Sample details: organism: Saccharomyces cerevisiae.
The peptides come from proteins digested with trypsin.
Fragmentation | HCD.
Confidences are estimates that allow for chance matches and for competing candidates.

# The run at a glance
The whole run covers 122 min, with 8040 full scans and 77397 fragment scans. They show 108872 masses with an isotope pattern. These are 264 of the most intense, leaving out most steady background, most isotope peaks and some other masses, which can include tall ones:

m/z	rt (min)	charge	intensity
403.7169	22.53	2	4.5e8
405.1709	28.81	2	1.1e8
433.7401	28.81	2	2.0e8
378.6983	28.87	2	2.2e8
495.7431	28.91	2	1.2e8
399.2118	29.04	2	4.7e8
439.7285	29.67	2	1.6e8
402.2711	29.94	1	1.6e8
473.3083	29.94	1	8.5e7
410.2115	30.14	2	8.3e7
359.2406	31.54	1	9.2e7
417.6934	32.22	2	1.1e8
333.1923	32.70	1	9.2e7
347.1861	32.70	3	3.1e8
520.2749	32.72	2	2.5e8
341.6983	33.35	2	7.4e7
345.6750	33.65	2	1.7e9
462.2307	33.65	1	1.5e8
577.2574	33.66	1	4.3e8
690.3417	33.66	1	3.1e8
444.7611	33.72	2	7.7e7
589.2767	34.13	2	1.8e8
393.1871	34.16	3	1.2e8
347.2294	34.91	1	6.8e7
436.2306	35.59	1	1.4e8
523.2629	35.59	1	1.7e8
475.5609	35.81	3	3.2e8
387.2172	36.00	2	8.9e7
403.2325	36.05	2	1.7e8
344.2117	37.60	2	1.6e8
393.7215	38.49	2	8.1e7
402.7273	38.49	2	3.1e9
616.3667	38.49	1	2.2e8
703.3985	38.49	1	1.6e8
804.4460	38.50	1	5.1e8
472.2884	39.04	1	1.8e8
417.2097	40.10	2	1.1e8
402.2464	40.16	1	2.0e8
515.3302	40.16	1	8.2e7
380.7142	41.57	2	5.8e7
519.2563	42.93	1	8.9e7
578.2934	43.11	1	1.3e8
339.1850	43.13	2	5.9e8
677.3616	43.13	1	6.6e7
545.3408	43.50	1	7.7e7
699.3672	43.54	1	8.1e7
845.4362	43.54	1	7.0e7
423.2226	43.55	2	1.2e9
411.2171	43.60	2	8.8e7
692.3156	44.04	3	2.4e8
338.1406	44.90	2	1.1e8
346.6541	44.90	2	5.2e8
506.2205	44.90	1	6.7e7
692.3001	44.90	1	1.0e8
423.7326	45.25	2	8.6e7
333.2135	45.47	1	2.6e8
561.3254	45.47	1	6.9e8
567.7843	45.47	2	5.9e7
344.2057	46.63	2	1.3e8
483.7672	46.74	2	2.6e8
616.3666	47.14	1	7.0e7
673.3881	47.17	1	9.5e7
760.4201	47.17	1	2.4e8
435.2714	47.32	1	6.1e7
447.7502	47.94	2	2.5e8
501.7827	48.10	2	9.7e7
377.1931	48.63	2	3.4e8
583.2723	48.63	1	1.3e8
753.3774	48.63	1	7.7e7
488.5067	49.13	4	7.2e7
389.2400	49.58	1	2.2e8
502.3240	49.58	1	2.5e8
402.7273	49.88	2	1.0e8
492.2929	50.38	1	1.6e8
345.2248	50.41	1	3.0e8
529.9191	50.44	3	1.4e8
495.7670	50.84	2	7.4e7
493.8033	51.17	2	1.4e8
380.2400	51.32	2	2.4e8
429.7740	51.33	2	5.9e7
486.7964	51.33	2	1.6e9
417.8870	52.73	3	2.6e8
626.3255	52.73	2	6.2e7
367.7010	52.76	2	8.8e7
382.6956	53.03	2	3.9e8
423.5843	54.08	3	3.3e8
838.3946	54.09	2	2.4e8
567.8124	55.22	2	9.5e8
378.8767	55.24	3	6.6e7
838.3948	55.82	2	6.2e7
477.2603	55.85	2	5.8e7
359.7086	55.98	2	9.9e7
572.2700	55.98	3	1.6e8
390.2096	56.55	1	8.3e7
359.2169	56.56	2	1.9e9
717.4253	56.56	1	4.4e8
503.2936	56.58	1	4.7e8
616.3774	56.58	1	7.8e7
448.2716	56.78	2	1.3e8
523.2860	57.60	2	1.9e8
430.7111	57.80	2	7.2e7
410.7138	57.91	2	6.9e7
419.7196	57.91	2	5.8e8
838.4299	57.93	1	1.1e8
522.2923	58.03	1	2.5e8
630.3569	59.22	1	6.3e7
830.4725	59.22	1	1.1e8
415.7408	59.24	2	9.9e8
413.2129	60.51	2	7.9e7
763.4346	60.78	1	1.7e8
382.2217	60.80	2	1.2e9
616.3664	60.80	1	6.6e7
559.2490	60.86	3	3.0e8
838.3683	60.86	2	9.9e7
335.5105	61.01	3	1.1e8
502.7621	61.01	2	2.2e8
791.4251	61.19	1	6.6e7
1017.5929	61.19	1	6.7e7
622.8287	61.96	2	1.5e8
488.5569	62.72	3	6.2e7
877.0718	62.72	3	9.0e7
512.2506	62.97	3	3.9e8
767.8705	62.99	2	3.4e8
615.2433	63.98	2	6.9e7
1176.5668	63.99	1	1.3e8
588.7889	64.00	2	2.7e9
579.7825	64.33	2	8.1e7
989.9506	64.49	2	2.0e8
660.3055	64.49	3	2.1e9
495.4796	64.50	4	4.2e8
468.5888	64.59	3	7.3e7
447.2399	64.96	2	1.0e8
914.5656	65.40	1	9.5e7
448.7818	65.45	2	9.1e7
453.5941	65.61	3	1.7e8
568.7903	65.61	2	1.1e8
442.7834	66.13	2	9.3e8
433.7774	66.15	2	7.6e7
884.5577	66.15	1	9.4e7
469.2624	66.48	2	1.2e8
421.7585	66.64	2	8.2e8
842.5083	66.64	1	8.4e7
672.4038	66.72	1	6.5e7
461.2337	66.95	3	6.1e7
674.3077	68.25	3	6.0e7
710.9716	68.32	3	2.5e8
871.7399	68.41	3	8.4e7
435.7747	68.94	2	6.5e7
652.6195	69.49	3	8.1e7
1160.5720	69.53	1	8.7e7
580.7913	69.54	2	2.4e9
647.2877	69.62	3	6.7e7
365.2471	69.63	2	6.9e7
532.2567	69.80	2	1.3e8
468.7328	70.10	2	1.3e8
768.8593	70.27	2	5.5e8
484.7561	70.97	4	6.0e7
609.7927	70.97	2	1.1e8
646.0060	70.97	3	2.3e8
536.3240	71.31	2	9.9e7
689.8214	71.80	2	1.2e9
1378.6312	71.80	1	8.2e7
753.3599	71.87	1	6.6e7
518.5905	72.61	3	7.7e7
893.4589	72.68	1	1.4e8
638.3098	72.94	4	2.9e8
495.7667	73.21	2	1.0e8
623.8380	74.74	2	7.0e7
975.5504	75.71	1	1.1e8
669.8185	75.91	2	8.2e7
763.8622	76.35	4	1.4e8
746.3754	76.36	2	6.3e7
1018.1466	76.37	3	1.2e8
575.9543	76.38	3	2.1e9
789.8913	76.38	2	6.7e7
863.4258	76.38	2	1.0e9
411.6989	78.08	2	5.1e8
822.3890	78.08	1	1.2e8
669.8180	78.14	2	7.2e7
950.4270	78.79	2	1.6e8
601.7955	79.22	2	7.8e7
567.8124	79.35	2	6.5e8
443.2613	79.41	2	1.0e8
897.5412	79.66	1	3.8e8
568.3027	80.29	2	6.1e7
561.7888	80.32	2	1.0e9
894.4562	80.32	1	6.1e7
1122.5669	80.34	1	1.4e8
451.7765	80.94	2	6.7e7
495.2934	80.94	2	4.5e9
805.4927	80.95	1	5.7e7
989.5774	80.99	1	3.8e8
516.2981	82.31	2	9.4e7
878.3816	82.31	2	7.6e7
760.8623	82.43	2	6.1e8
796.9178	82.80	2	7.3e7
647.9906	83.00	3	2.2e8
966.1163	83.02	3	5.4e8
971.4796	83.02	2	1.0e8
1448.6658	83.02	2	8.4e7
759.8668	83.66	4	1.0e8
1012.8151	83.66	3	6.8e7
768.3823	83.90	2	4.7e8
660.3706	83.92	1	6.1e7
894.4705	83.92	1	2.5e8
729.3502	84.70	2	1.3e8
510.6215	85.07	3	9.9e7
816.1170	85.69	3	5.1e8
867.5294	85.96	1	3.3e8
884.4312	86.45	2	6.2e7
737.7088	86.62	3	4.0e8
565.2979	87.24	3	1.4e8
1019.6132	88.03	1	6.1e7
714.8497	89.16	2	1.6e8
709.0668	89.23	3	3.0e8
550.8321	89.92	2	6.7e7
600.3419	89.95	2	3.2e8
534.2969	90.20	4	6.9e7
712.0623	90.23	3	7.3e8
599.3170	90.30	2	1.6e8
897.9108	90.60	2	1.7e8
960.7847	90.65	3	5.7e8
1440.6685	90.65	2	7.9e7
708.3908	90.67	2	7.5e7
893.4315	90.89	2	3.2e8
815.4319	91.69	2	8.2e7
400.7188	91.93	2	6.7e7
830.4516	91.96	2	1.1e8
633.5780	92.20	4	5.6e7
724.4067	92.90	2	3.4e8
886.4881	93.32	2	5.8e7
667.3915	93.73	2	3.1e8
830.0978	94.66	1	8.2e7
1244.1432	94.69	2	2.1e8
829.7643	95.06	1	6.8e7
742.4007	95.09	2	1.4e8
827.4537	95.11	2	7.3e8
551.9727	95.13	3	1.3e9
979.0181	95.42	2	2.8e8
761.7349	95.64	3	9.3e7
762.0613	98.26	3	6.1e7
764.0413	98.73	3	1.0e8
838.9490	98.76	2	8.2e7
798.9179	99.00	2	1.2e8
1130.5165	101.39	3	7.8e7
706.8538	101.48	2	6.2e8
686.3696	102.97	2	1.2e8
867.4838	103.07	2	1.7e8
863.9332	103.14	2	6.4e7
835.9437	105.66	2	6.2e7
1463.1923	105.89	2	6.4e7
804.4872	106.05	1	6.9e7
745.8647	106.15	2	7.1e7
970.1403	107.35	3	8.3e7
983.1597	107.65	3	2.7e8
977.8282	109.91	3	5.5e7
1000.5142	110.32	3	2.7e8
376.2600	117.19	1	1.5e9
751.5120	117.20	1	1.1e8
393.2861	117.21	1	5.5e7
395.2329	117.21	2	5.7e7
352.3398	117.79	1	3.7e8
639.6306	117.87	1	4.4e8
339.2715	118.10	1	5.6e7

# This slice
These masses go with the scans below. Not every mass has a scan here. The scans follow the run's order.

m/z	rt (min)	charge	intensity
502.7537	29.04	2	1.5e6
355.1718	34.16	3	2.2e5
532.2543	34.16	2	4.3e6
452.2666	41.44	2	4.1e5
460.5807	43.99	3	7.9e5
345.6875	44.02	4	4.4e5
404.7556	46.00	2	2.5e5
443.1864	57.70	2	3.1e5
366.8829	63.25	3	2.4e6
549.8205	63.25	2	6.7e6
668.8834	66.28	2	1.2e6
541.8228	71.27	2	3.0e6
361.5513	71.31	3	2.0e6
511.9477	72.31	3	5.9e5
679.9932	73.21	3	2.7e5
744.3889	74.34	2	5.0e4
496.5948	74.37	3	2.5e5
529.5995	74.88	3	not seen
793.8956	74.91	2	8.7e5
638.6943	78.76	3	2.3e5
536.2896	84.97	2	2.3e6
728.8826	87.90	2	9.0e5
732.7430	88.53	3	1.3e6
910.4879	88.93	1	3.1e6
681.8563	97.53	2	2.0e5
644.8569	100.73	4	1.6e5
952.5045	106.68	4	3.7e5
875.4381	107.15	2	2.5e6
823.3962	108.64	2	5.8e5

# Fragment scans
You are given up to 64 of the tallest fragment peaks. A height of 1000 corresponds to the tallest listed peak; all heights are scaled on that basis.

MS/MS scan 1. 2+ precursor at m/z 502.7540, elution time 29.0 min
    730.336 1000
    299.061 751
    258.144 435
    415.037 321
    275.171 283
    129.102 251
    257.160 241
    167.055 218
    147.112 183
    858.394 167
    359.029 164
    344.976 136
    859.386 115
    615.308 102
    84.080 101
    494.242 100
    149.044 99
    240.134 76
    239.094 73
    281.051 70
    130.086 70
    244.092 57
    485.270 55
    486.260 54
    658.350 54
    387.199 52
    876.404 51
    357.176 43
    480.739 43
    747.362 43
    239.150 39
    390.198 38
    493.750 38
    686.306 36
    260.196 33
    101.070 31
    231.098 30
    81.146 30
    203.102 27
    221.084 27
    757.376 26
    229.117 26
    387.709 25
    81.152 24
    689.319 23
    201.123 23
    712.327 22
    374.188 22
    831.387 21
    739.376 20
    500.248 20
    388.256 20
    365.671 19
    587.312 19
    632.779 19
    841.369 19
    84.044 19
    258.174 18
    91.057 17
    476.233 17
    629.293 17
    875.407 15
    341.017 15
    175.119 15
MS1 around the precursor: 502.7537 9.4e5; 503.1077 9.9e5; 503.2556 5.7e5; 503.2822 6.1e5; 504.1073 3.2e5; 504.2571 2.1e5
What it could be:
1) TERVEDQK (0.99)
Peak labels: 147.11: y1; 275.17: y2; 390.20: y3; 387.71: y6^2; 231.10: b2; 387.20: b3; 615.31: b5; 730.34: b6; 365.67: b6^2; 858.39: b7; 129.10: y1-H2O; 130.09: y1-NH3; 257.16: y2-H2O; 258.14: y2-NH3; 757.38: y6-NH3; 712.33: b6-H2O; 841.37: b7-NH3; 203.10: a2; 587.31: a5; 493.75: prec-H2O^2; 494.24: prec-NH3^2; 201.12: internal-VE-CO; 229.12: internal-VE; 244.09: internal-DQ; 500.25: internal-RVED; 84.04: imm E-H2O; 84.08: imm K-NH3; 101.07: imm Q

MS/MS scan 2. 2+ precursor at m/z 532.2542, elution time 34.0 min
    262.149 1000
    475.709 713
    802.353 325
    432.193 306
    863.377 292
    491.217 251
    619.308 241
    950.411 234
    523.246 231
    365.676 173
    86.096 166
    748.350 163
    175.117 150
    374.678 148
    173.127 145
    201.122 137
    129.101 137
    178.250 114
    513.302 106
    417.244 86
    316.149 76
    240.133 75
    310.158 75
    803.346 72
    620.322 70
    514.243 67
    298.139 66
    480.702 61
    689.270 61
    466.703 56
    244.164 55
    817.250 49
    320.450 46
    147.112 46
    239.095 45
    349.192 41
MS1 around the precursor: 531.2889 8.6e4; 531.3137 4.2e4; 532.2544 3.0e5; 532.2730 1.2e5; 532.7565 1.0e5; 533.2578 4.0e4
What it could be:
1) LSDEKNDSR (0.99)
Peak labels: 175.12: y1; 262.15: y2; 491.22: y4; 619.31: y5; 310.16: y5^2; 748.35: y6; 374.68: y6^2; 863.38: y7; 432.19: y7^2; 950.41: y8; 475.71: y8^2; 201.12: b2; 316.15: b3; 802.35: b7; 365.68: y6-H2O^2; 466.70: y8-H2O^2; 298.14: b3-H2O; 173.13: a2; 523.25: prec-H2O^2; 86.10: imm L/I

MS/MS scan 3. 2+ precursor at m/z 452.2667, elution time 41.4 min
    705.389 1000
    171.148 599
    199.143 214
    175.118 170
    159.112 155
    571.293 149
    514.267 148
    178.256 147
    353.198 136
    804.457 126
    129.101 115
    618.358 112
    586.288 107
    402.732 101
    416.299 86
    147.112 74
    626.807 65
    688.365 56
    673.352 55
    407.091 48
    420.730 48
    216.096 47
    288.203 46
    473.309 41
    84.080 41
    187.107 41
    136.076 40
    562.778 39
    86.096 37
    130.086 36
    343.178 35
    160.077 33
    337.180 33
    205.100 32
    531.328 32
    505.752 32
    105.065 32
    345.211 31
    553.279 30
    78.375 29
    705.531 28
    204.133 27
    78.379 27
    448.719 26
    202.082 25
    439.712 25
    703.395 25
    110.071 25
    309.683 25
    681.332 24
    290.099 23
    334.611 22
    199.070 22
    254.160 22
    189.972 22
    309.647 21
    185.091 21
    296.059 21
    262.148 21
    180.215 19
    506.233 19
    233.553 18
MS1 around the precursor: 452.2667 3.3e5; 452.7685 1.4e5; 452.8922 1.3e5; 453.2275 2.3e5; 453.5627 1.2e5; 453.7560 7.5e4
What it could be:
1) VVSSDLKR (0.98)
Peak labels: 175.12: y1; 416.30: y3; 531.33: y4; 618.36: y5; 309.68: y5^2; 705.39: y6; 353.20: y6^2; 804.46: y7; 402.73: y7^2; 199.14: b2; 688.37: y6-NH3; 171.15: a2; 159.11: internal-VS-CO; 187.11: internal-VS; 290.10: internal-SSD; 84.08: imm K-NH3; 86.10: imm L/I

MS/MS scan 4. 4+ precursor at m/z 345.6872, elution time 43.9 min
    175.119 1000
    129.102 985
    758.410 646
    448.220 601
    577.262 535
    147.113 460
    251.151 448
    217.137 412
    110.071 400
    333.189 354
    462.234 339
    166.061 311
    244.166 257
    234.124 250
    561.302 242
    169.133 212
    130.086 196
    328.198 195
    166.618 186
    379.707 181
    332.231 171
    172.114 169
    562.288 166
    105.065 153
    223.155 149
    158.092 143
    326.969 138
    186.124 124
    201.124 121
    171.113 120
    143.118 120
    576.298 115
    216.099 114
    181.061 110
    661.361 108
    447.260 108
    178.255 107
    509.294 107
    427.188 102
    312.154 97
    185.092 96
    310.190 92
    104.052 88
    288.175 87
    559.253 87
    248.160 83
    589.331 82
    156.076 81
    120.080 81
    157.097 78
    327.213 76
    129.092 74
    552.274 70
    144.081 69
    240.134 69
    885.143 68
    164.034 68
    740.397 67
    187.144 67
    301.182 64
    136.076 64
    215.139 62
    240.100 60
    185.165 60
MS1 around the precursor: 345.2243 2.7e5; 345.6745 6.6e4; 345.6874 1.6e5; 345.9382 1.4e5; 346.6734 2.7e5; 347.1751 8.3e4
What it could be:
1) SQGVIHPVDDGKK (0.99)
Peak labels: 147.11: y1; 332.23: y3; 166.62: y3^2; 447.26: y4; 562.29: y5; 661.36: y6; 758.41: y7; 379.71: y7^2; 216.10: b2; 129.10: y1-H2O; 130.09: y1-NH3; 740.40: y7-H2O; 427.19: internal-PVDD; 110.07: imm H

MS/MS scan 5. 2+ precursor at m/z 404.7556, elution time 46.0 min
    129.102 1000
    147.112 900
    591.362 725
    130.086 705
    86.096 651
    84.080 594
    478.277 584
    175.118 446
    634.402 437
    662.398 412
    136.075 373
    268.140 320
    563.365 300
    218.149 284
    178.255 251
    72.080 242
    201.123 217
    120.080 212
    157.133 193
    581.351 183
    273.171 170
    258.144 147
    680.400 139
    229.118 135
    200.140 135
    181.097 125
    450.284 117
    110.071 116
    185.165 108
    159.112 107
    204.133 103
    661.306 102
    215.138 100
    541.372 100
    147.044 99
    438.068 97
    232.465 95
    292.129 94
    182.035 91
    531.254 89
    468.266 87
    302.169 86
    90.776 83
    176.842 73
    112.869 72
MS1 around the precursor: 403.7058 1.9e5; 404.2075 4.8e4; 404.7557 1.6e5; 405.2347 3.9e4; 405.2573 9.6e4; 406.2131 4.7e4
What it could be:
1) [Gln->pyro-Glu]-QRPLLAK (0.90)
Peak labels: 147.11: y1; 218.15: y2; 541.37: y5; 268.14: b2; 478.28: b4; 591.36: b5; 662.40: b6; 129.10: y1-H2O; 130.09: y1-NH3; 200.14: y2-H2O; 201.12: y2-NH3; 450.28: a4; 563.37: a5; 634.40: a6; 84.08: imm K-NH3; 86.10: imm L/I

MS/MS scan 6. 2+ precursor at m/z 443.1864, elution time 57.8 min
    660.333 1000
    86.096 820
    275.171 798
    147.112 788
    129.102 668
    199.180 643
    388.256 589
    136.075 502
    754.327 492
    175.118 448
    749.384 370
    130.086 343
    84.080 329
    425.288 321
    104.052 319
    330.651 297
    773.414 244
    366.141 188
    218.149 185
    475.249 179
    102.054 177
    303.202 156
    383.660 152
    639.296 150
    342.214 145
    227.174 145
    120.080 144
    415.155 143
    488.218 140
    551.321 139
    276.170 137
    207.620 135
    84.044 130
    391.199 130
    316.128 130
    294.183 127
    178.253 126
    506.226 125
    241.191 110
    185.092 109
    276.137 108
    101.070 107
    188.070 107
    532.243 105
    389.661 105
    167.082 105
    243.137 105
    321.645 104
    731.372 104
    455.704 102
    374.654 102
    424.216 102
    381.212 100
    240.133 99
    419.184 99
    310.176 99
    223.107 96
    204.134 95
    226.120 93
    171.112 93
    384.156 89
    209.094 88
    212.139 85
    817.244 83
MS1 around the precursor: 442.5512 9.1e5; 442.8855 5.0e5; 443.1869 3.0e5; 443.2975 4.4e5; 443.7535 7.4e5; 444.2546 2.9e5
What it could be:
1) MDEESFK (0.85)
Peak labels: 147.11: y1; 294.18: y2; 381.21: y3; 639.30: y5; 754.33: y6; 129.10: y1-H2O; 130.09: y1-NH3; 276.17: y2-H2O; 84.04: imm E-H2O; 84.08: imm K-NH3; 102.05: imm E; 104.05: imm M; 120.08: imm F

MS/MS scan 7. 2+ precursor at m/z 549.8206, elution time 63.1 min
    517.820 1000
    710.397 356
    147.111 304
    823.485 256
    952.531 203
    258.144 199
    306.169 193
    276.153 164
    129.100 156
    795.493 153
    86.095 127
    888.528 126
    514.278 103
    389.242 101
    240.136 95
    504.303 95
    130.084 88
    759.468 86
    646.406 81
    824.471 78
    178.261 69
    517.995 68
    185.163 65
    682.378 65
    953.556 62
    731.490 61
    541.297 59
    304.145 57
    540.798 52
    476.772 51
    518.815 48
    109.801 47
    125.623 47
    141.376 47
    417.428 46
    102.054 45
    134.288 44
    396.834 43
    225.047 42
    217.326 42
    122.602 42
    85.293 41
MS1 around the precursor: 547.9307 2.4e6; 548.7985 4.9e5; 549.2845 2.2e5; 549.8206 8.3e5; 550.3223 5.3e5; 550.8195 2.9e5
What it could be:
1) M[Oxidation]RPLPVLEK (0.99)
Peak labels: 147.11: y1; 276.15: y2; 389.24: y3; 795.49: y7; 304.15: b2; 514.28: b4; 306.17: b5^2; 710.40: b6; 823.49: b7; 952.53: b8; 476.77: b8^2; 129.10: y1-H2O; 130.08: y1-NH3; 258.14: y2-H2O; 888.53: b8-CH4SO; 517.82: prec-CH4SO^2; 541.30: prec-NH3^2; 86.10: imm L/I; 102.05: imm E

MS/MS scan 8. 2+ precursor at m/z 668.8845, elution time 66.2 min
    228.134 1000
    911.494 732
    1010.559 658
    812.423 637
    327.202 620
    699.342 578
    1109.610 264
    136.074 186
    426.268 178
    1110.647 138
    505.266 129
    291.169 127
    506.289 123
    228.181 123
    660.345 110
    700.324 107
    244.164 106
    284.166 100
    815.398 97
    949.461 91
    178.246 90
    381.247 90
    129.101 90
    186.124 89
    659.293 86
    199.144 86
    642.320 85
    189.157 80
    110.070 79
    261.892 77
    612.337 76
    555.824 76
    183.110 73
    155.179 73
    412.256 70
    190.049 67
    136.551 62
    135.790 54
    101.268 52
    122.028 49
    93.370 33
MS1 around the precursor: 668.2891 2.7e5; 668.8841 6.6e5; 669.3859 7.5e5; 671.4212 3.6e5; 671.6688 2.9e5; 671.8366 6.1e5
What it could be:
1) INVVVIGHVDSGK (0.99)
Peak labels: 291.17: y3; 505.27: y5; 642.32: y6; 699.34: y7; 812.42: y8; 911.49: y9; 1010.56: y10; 612.34: y12^2; 228.13: b2; 327.20: b3; 426.27: b4; 129.10: y1-H2O; 186.12: y2-H2O; 199.14: internal-VV; 412.26: internal-NVVV; 110.07: imm H

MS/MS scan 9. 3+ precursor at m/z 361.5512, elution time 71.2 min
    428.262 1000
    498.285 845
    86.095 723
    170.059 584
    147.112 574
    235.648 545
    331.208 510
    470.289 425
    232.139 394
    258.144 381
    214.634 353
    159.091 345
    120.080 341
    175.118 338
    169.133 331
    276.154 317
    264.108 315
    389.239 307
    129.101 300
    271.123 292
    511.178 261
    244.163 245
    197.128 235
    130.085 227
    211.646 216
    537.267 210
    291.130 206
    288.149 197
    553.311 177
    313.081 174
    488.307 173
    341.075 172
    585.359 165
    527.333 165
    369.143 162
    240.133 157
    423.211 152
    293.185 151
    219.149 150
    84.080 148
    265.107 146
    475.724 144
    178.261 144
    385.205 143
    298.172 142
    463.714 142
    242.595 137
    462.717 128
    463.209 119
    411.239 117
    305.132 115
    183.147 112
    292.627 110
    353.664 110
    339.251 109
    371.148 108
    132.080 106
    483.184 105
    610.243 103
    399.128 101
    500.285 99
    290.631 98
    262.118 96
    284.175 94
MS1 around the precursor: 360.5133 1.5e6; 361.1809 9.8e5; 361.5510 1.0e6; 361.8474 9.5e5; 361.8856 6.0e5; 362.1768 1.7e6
Compared with scan 7, this peptide measures about 15.99 Da lighter. The peaks in common include scan 7's y1, y2 and y3. Shifted by that mass, divided by the ion's charge: scan 7's b2 to 288.15, b4 to 498.29, b5^2 to 298.17.
What it could be:
1) MRPLPVLEK (0.99)
Peak labels: 147.11: y1; 276.15: y2; 389.24: y3; 488.31: y4; 585.36: y5; 293.19: y5^2; 288.15: b2; 385.21: b3; 498.29: b4; 298.17: b5^2; 129.10: y1-H2O; 130.09: y1-NH3; 258.14: y2-H2O; 284.18: y5-H2O^2; 271.12: b2-NH3; 470.29: a4; 84.08: imm K-NH3; 86.10: imm L/I

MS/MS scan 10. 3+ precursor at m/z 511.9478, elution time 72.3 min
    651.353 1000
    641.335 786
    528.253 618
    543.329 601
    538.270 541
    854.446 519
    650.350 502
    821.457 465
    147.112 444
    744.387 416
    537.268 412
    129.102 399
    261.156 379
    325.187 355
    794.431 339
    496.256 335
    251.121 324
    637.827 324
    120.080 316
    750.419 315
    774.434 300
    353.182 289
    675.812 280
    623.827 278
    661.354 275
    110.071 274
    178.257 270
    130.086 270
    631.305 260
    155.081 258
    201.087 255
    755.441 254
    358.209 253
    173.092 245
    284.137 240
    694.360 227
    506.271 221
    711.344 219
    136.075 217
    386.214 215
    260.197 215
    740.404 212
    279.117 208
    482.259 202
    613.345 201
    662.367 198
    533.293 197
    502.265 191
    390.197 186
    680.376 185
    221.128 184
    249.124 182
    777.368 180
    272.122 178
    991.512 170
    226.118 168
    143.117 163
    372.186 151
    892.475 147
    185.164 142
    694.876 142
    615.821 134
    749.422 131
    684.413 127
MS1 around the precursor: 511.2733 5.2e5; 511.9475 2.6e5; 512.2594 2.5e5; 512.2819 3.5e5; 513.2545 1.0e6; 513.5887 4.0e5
What it could be:
1) RADAGGLVNHPWLK (0.99)
Peak labels: 147.11: y1; 260.20: y2; 543.33: y4; 794.43: y6; 528.25: b6; 641.34: b7; 740.40: b8; 854.45: b9; 991.51: b10; 496.26: b10^2; 637.83: b12^2; 694.36: b13^2; 129.10: y1-H2O; 130.09: y1-NH3; 613.35: a7; 506.27: prec-NH3^3; 110.07: imm H
Likely interfering peptide: EAAVLFENK, charge 2, m/z 510.77; its peaks: 201.09: b2; 261.16: y2; 272.12: b3; 390.20: y3; 537.27: y4; 650.35: y5; 749.42: y6

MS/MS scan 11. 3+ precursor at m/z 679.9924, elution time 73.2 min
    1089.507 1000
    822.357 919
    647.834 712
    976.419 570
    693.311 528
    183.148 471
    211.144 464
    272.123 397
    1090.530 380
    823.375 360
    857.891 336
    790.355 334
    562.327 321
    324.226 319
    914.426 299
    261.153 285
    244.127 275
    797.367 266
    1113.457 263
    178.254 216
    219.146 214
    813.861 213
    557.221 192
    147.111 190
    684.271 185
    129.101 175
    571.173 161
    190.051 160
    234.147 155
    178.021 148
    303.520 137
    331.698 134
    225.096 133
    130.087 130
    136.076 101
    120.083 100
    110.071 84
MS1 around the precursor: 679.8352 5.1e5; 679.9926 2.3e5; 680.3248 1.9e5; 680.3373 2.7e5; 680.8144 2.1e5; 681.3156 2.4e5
What it could be:
1) PLLAPM[Oxidation]SQSNTHESSHASK (0.80)
Peak labels: 147.11: y1; 234.15: y2; 822.36: y15^2; 857.89: y16^2; 914.43: y17^2; 211.14: b2; 324.23: b3; 129.10: y1-H2O; 130.09: y1-NH3; 790.36: b15-NH3^2; 183.15: a2; 110.07: imm H

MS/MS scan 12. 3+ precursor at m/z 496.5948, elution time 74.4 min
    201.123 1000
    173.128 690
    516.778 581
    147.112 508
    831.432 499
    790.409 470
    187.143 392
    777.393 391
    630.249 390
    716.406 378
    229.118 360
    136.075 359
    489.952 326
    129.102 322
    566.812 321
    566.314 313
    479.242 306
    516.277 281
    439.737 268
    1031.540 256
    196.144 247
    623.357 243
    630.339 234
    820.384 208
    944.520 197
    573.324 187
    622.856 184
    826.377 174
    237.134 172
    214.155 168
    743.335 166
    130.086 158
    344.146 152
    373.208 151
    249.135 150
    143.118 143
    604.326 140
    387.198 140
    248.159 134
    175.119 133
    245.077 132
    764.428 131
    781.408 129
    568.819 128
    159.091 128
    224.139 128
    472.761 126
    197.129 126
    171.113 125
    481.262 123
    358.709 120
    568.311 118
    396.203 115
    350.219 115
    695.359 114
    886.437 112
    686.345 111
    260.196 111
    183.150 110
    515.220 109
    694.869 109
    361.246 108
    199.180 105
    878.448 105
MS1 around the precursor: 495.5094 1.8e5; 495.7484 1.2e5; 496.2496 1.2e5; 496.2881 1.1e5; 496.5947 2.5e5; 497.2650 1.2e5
What it could be:
1) VEDLSLDGLNEKR (0.99)
Peak labels: 175.12: y1; 716.41: y6; 358.71: y6^2; 831.43: y7; 944.52: y8; 472.76: y8^2; 1031.54: y9; 516.28: y9^2; 630.34: y11^2; 229.12: b2; 344.15: b3; 686.35: y12-NH3^2; 201.12: a2

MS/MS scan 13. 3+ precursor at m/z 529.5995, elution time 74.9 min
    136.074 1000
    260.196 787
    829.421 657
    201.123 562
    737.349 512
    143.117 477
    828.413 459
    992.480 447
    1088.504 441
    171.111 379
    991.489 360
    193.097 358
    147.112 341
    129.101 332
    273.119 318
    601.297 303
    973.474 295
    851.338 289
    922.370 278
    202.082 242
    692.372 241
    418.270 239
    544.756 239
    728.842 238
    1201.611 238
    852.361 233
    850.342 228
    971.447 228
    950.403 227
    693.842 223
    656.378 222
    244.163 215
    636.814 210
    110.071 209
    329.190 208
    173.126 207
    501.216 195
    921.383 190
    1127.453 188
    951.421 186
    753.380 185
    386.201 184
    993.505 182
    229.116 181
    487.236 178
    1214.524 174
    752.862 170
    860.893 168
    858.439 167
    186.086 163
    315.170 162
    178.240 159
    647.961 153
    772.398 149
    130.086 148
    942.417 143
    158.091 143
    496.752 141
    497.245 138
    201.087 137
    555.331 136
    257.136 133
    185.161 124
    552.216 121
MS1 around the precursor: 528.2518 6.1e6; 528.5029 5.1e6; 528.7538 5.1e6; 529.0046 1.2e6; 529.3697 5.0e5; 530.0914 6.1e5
What it could be:
1) ISNALDGSHSVMDLK (0.99)
Peak labels: 147.11: y1; 260.20: y2; 692.37: y6; 829.42: y7; 973.47: y9; 487.24: y9^2; 1088.50: y10; 544.76: y10^2; 601.30: y11^2; 636.81: y12^2; 693.84: y13^2; 737.35: y14^2; 201.12: b2; 315.17: b3; 386.20: b4; 129.10: y1-H2O; 130.09: y1-NH3; 728.84: y14-NH3^2; 173.13: a2; 273.12: internal-SNA; 110.07: imm H

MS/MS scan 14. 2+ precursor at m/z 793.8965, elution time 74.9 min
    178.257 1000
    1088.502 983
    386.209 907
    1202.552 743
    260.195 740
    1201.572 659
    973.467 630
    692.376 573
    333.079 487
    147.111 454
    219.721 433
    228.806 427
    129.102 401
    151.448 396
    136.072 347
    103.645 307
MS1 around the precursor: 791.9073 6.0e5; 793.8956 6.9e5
Same neutral mass as scan 13, at another charge and at about the same time. Shared peaks include scan 13's b4, y1, y2, y6, y9 and y10.
What it could be:
1) ISNALDGSHSVMDLK (0.90)
Peak labels: 147.11: y1; 260.20: y2; 692.38: y6; 973.47: y9; 1088.50: y10; 1201.57: y11; 386.21: b4; 129.10: y1-H2O

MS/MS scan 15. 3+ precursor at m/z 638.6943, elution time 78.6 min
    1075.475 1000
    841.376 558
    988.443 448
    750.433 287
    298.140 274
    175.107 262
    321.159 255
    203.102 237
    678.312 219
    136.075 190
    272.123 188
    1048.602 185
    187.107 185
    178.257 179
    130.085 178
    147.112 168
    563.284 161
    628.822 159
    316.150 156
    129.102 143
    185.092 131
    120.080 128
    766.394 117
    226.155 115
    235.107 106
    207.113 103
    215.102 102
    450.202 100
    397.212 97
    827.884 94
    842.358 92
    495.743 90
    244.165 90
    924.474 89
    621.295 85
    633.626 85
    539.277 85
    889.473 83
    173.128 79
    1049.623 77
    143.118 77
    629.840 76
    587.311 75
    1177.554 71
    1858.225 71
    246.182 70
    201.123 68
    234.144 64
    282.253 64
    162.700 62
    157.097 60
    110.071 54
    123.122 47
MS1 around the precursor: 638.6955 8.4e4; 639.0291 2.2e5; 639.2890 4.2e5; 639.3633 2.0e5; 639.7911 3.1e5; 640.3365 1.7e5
What it could be:
1) DVTVPEPKPNEILVHVK (0.90)
Peak labels: 147.11: y1; 246.18: y2; 1048.60: y9; 750.43: y13^2; 215.10: b2; 316.15: b3; 539.28: b10^2; 129.10: y1-H2O; 130.09: y1-NH3; 298.14: b3-H2O; 397.21: b4-H2O; 187.11: a2; 110.07: imm H

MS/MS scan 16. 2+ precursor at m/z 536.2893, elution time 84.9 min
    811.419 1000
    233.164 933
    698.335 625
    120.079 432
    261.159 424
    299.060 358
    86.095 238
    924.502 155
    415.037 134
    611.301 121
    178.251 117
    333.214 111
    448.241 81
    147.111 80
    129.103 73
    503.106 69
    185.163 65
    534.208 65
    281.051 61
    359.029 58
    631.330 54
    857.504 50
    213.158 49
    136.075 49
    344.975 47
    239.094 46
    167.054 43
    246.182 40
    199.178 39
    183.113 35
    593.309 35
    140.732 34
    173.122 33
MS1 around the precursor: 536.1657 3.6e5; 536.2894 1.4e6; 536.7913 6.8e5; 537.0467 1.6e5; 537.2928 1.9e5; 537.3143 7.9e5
What it could be:
1) FLISYDSVK (0.99)
Peak labels: 147.11: y1; 246.18: y2; 333.21: y3; 448.24: y4; 611.30: y5; 698.34: y6; 811.42: y7; 924.50: y8; 261.16: b2; 129.10: y1-H2O; 233.16: a2; 86.10: imm L/I; 120.08: imm F; 136.08: imm Y

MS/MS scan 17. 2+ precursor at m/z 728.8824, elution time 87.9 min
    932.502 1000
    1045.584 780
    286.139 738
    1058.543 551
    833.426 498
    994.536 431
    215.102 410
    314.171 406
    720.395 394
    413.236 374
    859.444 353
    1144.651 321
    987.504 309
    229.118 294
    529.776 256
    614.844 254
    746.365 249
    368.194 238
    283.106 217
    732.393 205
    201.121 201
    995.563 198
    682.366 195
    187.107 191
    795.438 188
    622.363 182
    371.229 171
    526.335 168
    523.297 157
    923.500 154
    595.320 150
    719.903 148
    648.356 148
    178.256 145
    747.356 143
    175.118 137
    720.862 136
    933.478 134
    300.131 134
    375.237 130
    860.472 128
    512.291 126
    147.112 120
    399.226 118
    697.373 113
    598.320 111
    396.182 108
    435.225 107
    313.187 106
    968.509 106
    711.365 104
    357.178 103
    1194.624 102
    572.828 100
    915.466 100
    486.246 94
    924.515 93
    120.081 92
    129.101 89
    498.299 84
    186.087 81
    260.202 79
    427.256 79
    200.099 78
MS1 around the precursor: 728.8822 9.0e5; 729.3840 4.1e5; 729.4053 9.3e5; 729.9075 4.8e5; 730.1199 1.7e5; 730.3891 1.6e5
What it could be:
1) DLGIAQLSM[Oxidation]HSIR (0.99)
Peak labels: 175.12: y1; 375.24: y3; 512.29: y4; 746.37: y6; 859.44: y7; 987.50: y8; 1058.54: y9; 529.78: y9^2; 229.12: b2; 286.14: b3; 399.23: b4; 598.32: b6; 682.37: y6-CH4SO; 923.50: y8-CH4SO; 201.12: a2; 371.23: a4; 313.19: internal-IAQ

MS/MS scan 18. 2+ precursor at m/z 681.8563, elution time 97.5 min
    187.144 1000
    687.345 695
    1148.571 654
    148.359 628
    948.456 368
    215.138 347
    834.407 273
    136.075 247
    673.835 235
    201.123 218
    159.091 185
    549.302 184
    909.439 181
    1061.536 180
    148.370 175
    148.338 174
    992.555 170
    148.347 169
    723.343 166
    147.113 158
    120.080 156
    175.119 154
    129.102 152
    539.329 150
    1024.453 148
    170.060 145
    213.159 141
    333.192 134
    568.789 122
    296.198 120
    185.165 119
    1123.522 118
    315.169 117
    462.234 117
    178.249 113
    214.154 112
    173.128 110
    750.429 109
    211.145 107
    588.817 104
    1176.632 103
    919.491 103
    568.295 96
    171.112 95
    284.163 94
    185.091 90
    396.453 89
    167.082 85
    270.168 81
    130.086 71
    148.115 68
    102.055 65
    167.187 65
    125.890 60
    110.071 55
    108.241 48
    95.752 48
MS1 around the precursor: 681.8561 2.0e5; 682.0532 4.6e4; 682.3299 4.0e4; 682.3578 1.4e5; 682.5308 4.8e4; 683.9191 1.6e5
What it could be:
1) TLSLNFPQEWK (0.99)
Peak labels: 147.11: y1; 333.19: y2; 462.23: y3; 687.35: y5; 834.41: y6; 948.46: y7; 1061.54: y8; 1148.57: y9; 215.14: b2; 129.10: y1-H2O; 130.09: y1-NH3; 284.16: b3-H2O; 187.14: a2; 173.13: internal-LS-CO; 201.12: internal-LS; 102.06: imm E; 120.08: imm F; 159.09: imm W

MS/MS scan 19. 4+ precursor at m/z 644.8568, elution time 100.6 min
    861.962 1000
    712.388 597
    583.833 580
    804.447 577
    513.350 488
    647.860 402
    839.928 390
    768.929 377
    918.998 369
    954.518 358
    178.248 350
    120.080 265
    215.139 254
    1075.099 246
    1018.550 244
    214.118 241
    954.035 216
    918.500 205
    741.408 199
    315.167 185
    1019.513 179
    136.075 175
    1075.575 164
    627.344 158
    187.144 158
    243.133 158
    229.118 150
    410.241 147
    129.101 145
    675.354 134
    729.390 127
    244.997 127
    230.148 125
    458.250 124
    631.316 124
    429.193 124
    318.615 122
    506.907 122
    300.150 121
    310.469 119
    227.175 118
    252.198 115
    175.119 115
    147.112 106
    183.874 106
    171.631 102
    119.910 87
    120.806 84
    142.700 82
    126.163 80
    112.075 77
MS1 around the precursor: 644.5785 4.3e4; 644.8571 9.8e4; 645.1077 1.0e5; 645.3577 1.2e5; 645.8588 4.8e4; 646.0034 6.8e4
What it could be: no confident match

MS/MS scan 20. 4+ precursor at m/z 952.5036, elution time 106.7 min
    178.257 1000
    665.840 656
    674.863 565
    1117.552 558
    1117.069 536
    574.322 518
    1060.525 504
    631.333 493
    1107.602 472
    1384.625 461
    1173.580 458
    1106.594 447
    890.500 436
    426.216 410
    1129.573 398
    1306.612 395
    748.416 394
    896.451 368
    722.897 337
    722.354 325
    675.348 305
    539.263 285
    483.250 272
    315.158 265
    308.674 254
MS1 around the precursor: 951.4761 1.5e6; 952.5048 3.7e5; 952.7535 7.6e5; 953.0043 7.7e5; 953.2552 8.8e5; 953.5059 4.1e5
What it could be:
1) KPVDLHTVWANSIILSADVNHLYNPNFPEVYLK (0.90)
Peak labels: 748.42: y6; 1106.59: y9; 1060.53: y18^2; 1117.07: y19^2; 890.50: b8; 574.32: b10^2; 631.33: b11^2; 674.86: b12^2; 665.84: b12-H2O^2; 722.90: b13-NH3^2; 1107.60: y9 iso1

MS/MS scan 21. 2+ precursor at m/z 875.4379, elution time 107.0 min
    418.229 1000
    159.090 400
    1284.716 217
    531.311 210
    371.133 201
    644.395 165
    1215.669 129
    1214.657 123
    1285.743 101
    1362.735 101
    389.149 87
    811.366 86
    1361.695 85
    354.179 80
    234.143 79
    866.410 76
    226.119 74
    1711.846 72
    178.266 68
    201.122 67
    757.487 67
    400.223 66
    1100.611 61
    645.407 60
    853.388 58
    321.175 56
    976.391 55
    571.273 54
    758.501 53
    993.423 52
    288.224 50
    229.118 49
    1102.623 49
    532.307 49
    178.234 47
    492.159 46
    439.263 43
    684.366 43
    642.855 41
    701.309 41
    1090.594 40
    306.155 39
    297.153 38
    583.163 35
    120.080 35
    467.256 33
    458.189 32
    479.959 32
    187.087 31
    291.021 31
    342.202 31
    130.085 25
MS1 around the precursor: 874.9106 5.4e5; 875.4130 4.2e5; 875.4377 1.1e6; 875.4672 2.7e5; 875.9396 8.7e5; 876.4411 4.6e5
What it could be:
1) DSWFNDDLILLPSSK (0.99)
Peak labels: 234.14: y2; 321.18: y3; 418.23: y4; 531.31: y5; 644.40: y6; 757.49: y7; 1100.61: y10; 1214.66: y11; 389.15: b3; 130.09: y1-NH3; 400.22: y4-H2O; 371.13: b3-H2O; 201.12: internal-DL-CO; 229.12: internal-DL; 342.20: internal-DLI; 458.19: internal-NDDL; 120.08: imm F; 159.09: imm W; 1215.67: y11 iso1

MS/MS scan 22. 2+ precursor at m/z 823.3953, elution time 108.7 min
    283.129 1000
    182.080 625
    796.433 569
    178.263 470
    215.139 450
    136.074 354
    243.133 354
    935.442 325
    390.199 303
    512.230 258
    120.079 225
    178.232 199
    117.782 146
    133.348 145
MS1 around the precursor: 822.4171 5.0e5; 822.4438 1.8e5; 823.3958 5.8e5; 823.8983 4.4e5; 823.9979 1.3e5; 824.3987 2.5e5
What it could be:
1) LEFELTDSLSDITY (0.90)
Peak labels: 182.08: y1; 283.13: y2; 243.13: b2; 390.20: b3; 935.44: b8; 215.14: a2; 120.08: imm F; 136.07: imm Y

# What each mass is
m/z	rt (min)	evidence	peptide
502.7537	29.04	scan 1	TERVEDQK
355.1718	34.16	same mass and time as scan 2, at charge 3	LSDEKNDSR
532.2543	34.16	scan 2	LSDEKNDSR
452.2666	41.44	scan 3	VVSSDLKR
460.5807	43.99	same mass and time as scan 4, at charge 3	SQGVIHPVDDGKK
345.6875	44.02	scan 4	SQGVIHPVDDGKK
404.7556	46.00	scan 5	[Gln->pyro-Glu]-QRPLLAK
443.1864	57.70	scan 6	MDEESFK
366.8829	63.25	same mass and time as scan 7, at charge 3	M[Oxidation]RPLPVLEK
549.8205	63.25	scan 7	M[Oxidation]RPLPVLEK
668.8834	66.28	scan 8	INVVVIGHVDSGK
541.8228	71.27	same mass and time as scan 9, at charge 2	MRPLPVLEK
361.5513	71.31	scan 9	MRPLPVLEK
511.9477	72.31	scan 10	RADAGGLVNHPWLK
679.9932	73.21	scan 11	PLLAPM[Oxidation]SQSNTHESSHASK (uncertain)
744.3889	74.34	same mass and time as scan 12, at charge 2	VEDLSLDGLNEKR
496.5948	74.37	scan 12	VEDLSLDGLNEKR
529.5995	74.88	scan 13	ISNALDGSHSVMDLK
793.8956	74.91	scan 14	ISNALDGSHSVMDLK
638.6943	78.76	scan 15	DVTVPEPKPNEILVHVK
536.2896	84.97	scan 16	FLISYDSVK
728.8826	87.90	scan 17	DLGIAQLSM[Oxidation]HSIR
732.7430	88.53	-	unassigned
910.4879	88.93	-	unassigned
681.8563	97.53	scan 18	TLSLNFPQEWK
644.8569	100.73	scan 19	unassigned
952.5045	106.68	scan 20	KPVDLHTVWANSIILSADVNHLYNPNFPEVYLK
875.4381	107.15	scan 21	DSWFNDDLILLPSSK
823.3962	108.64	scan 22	LEFELTDSLSDITY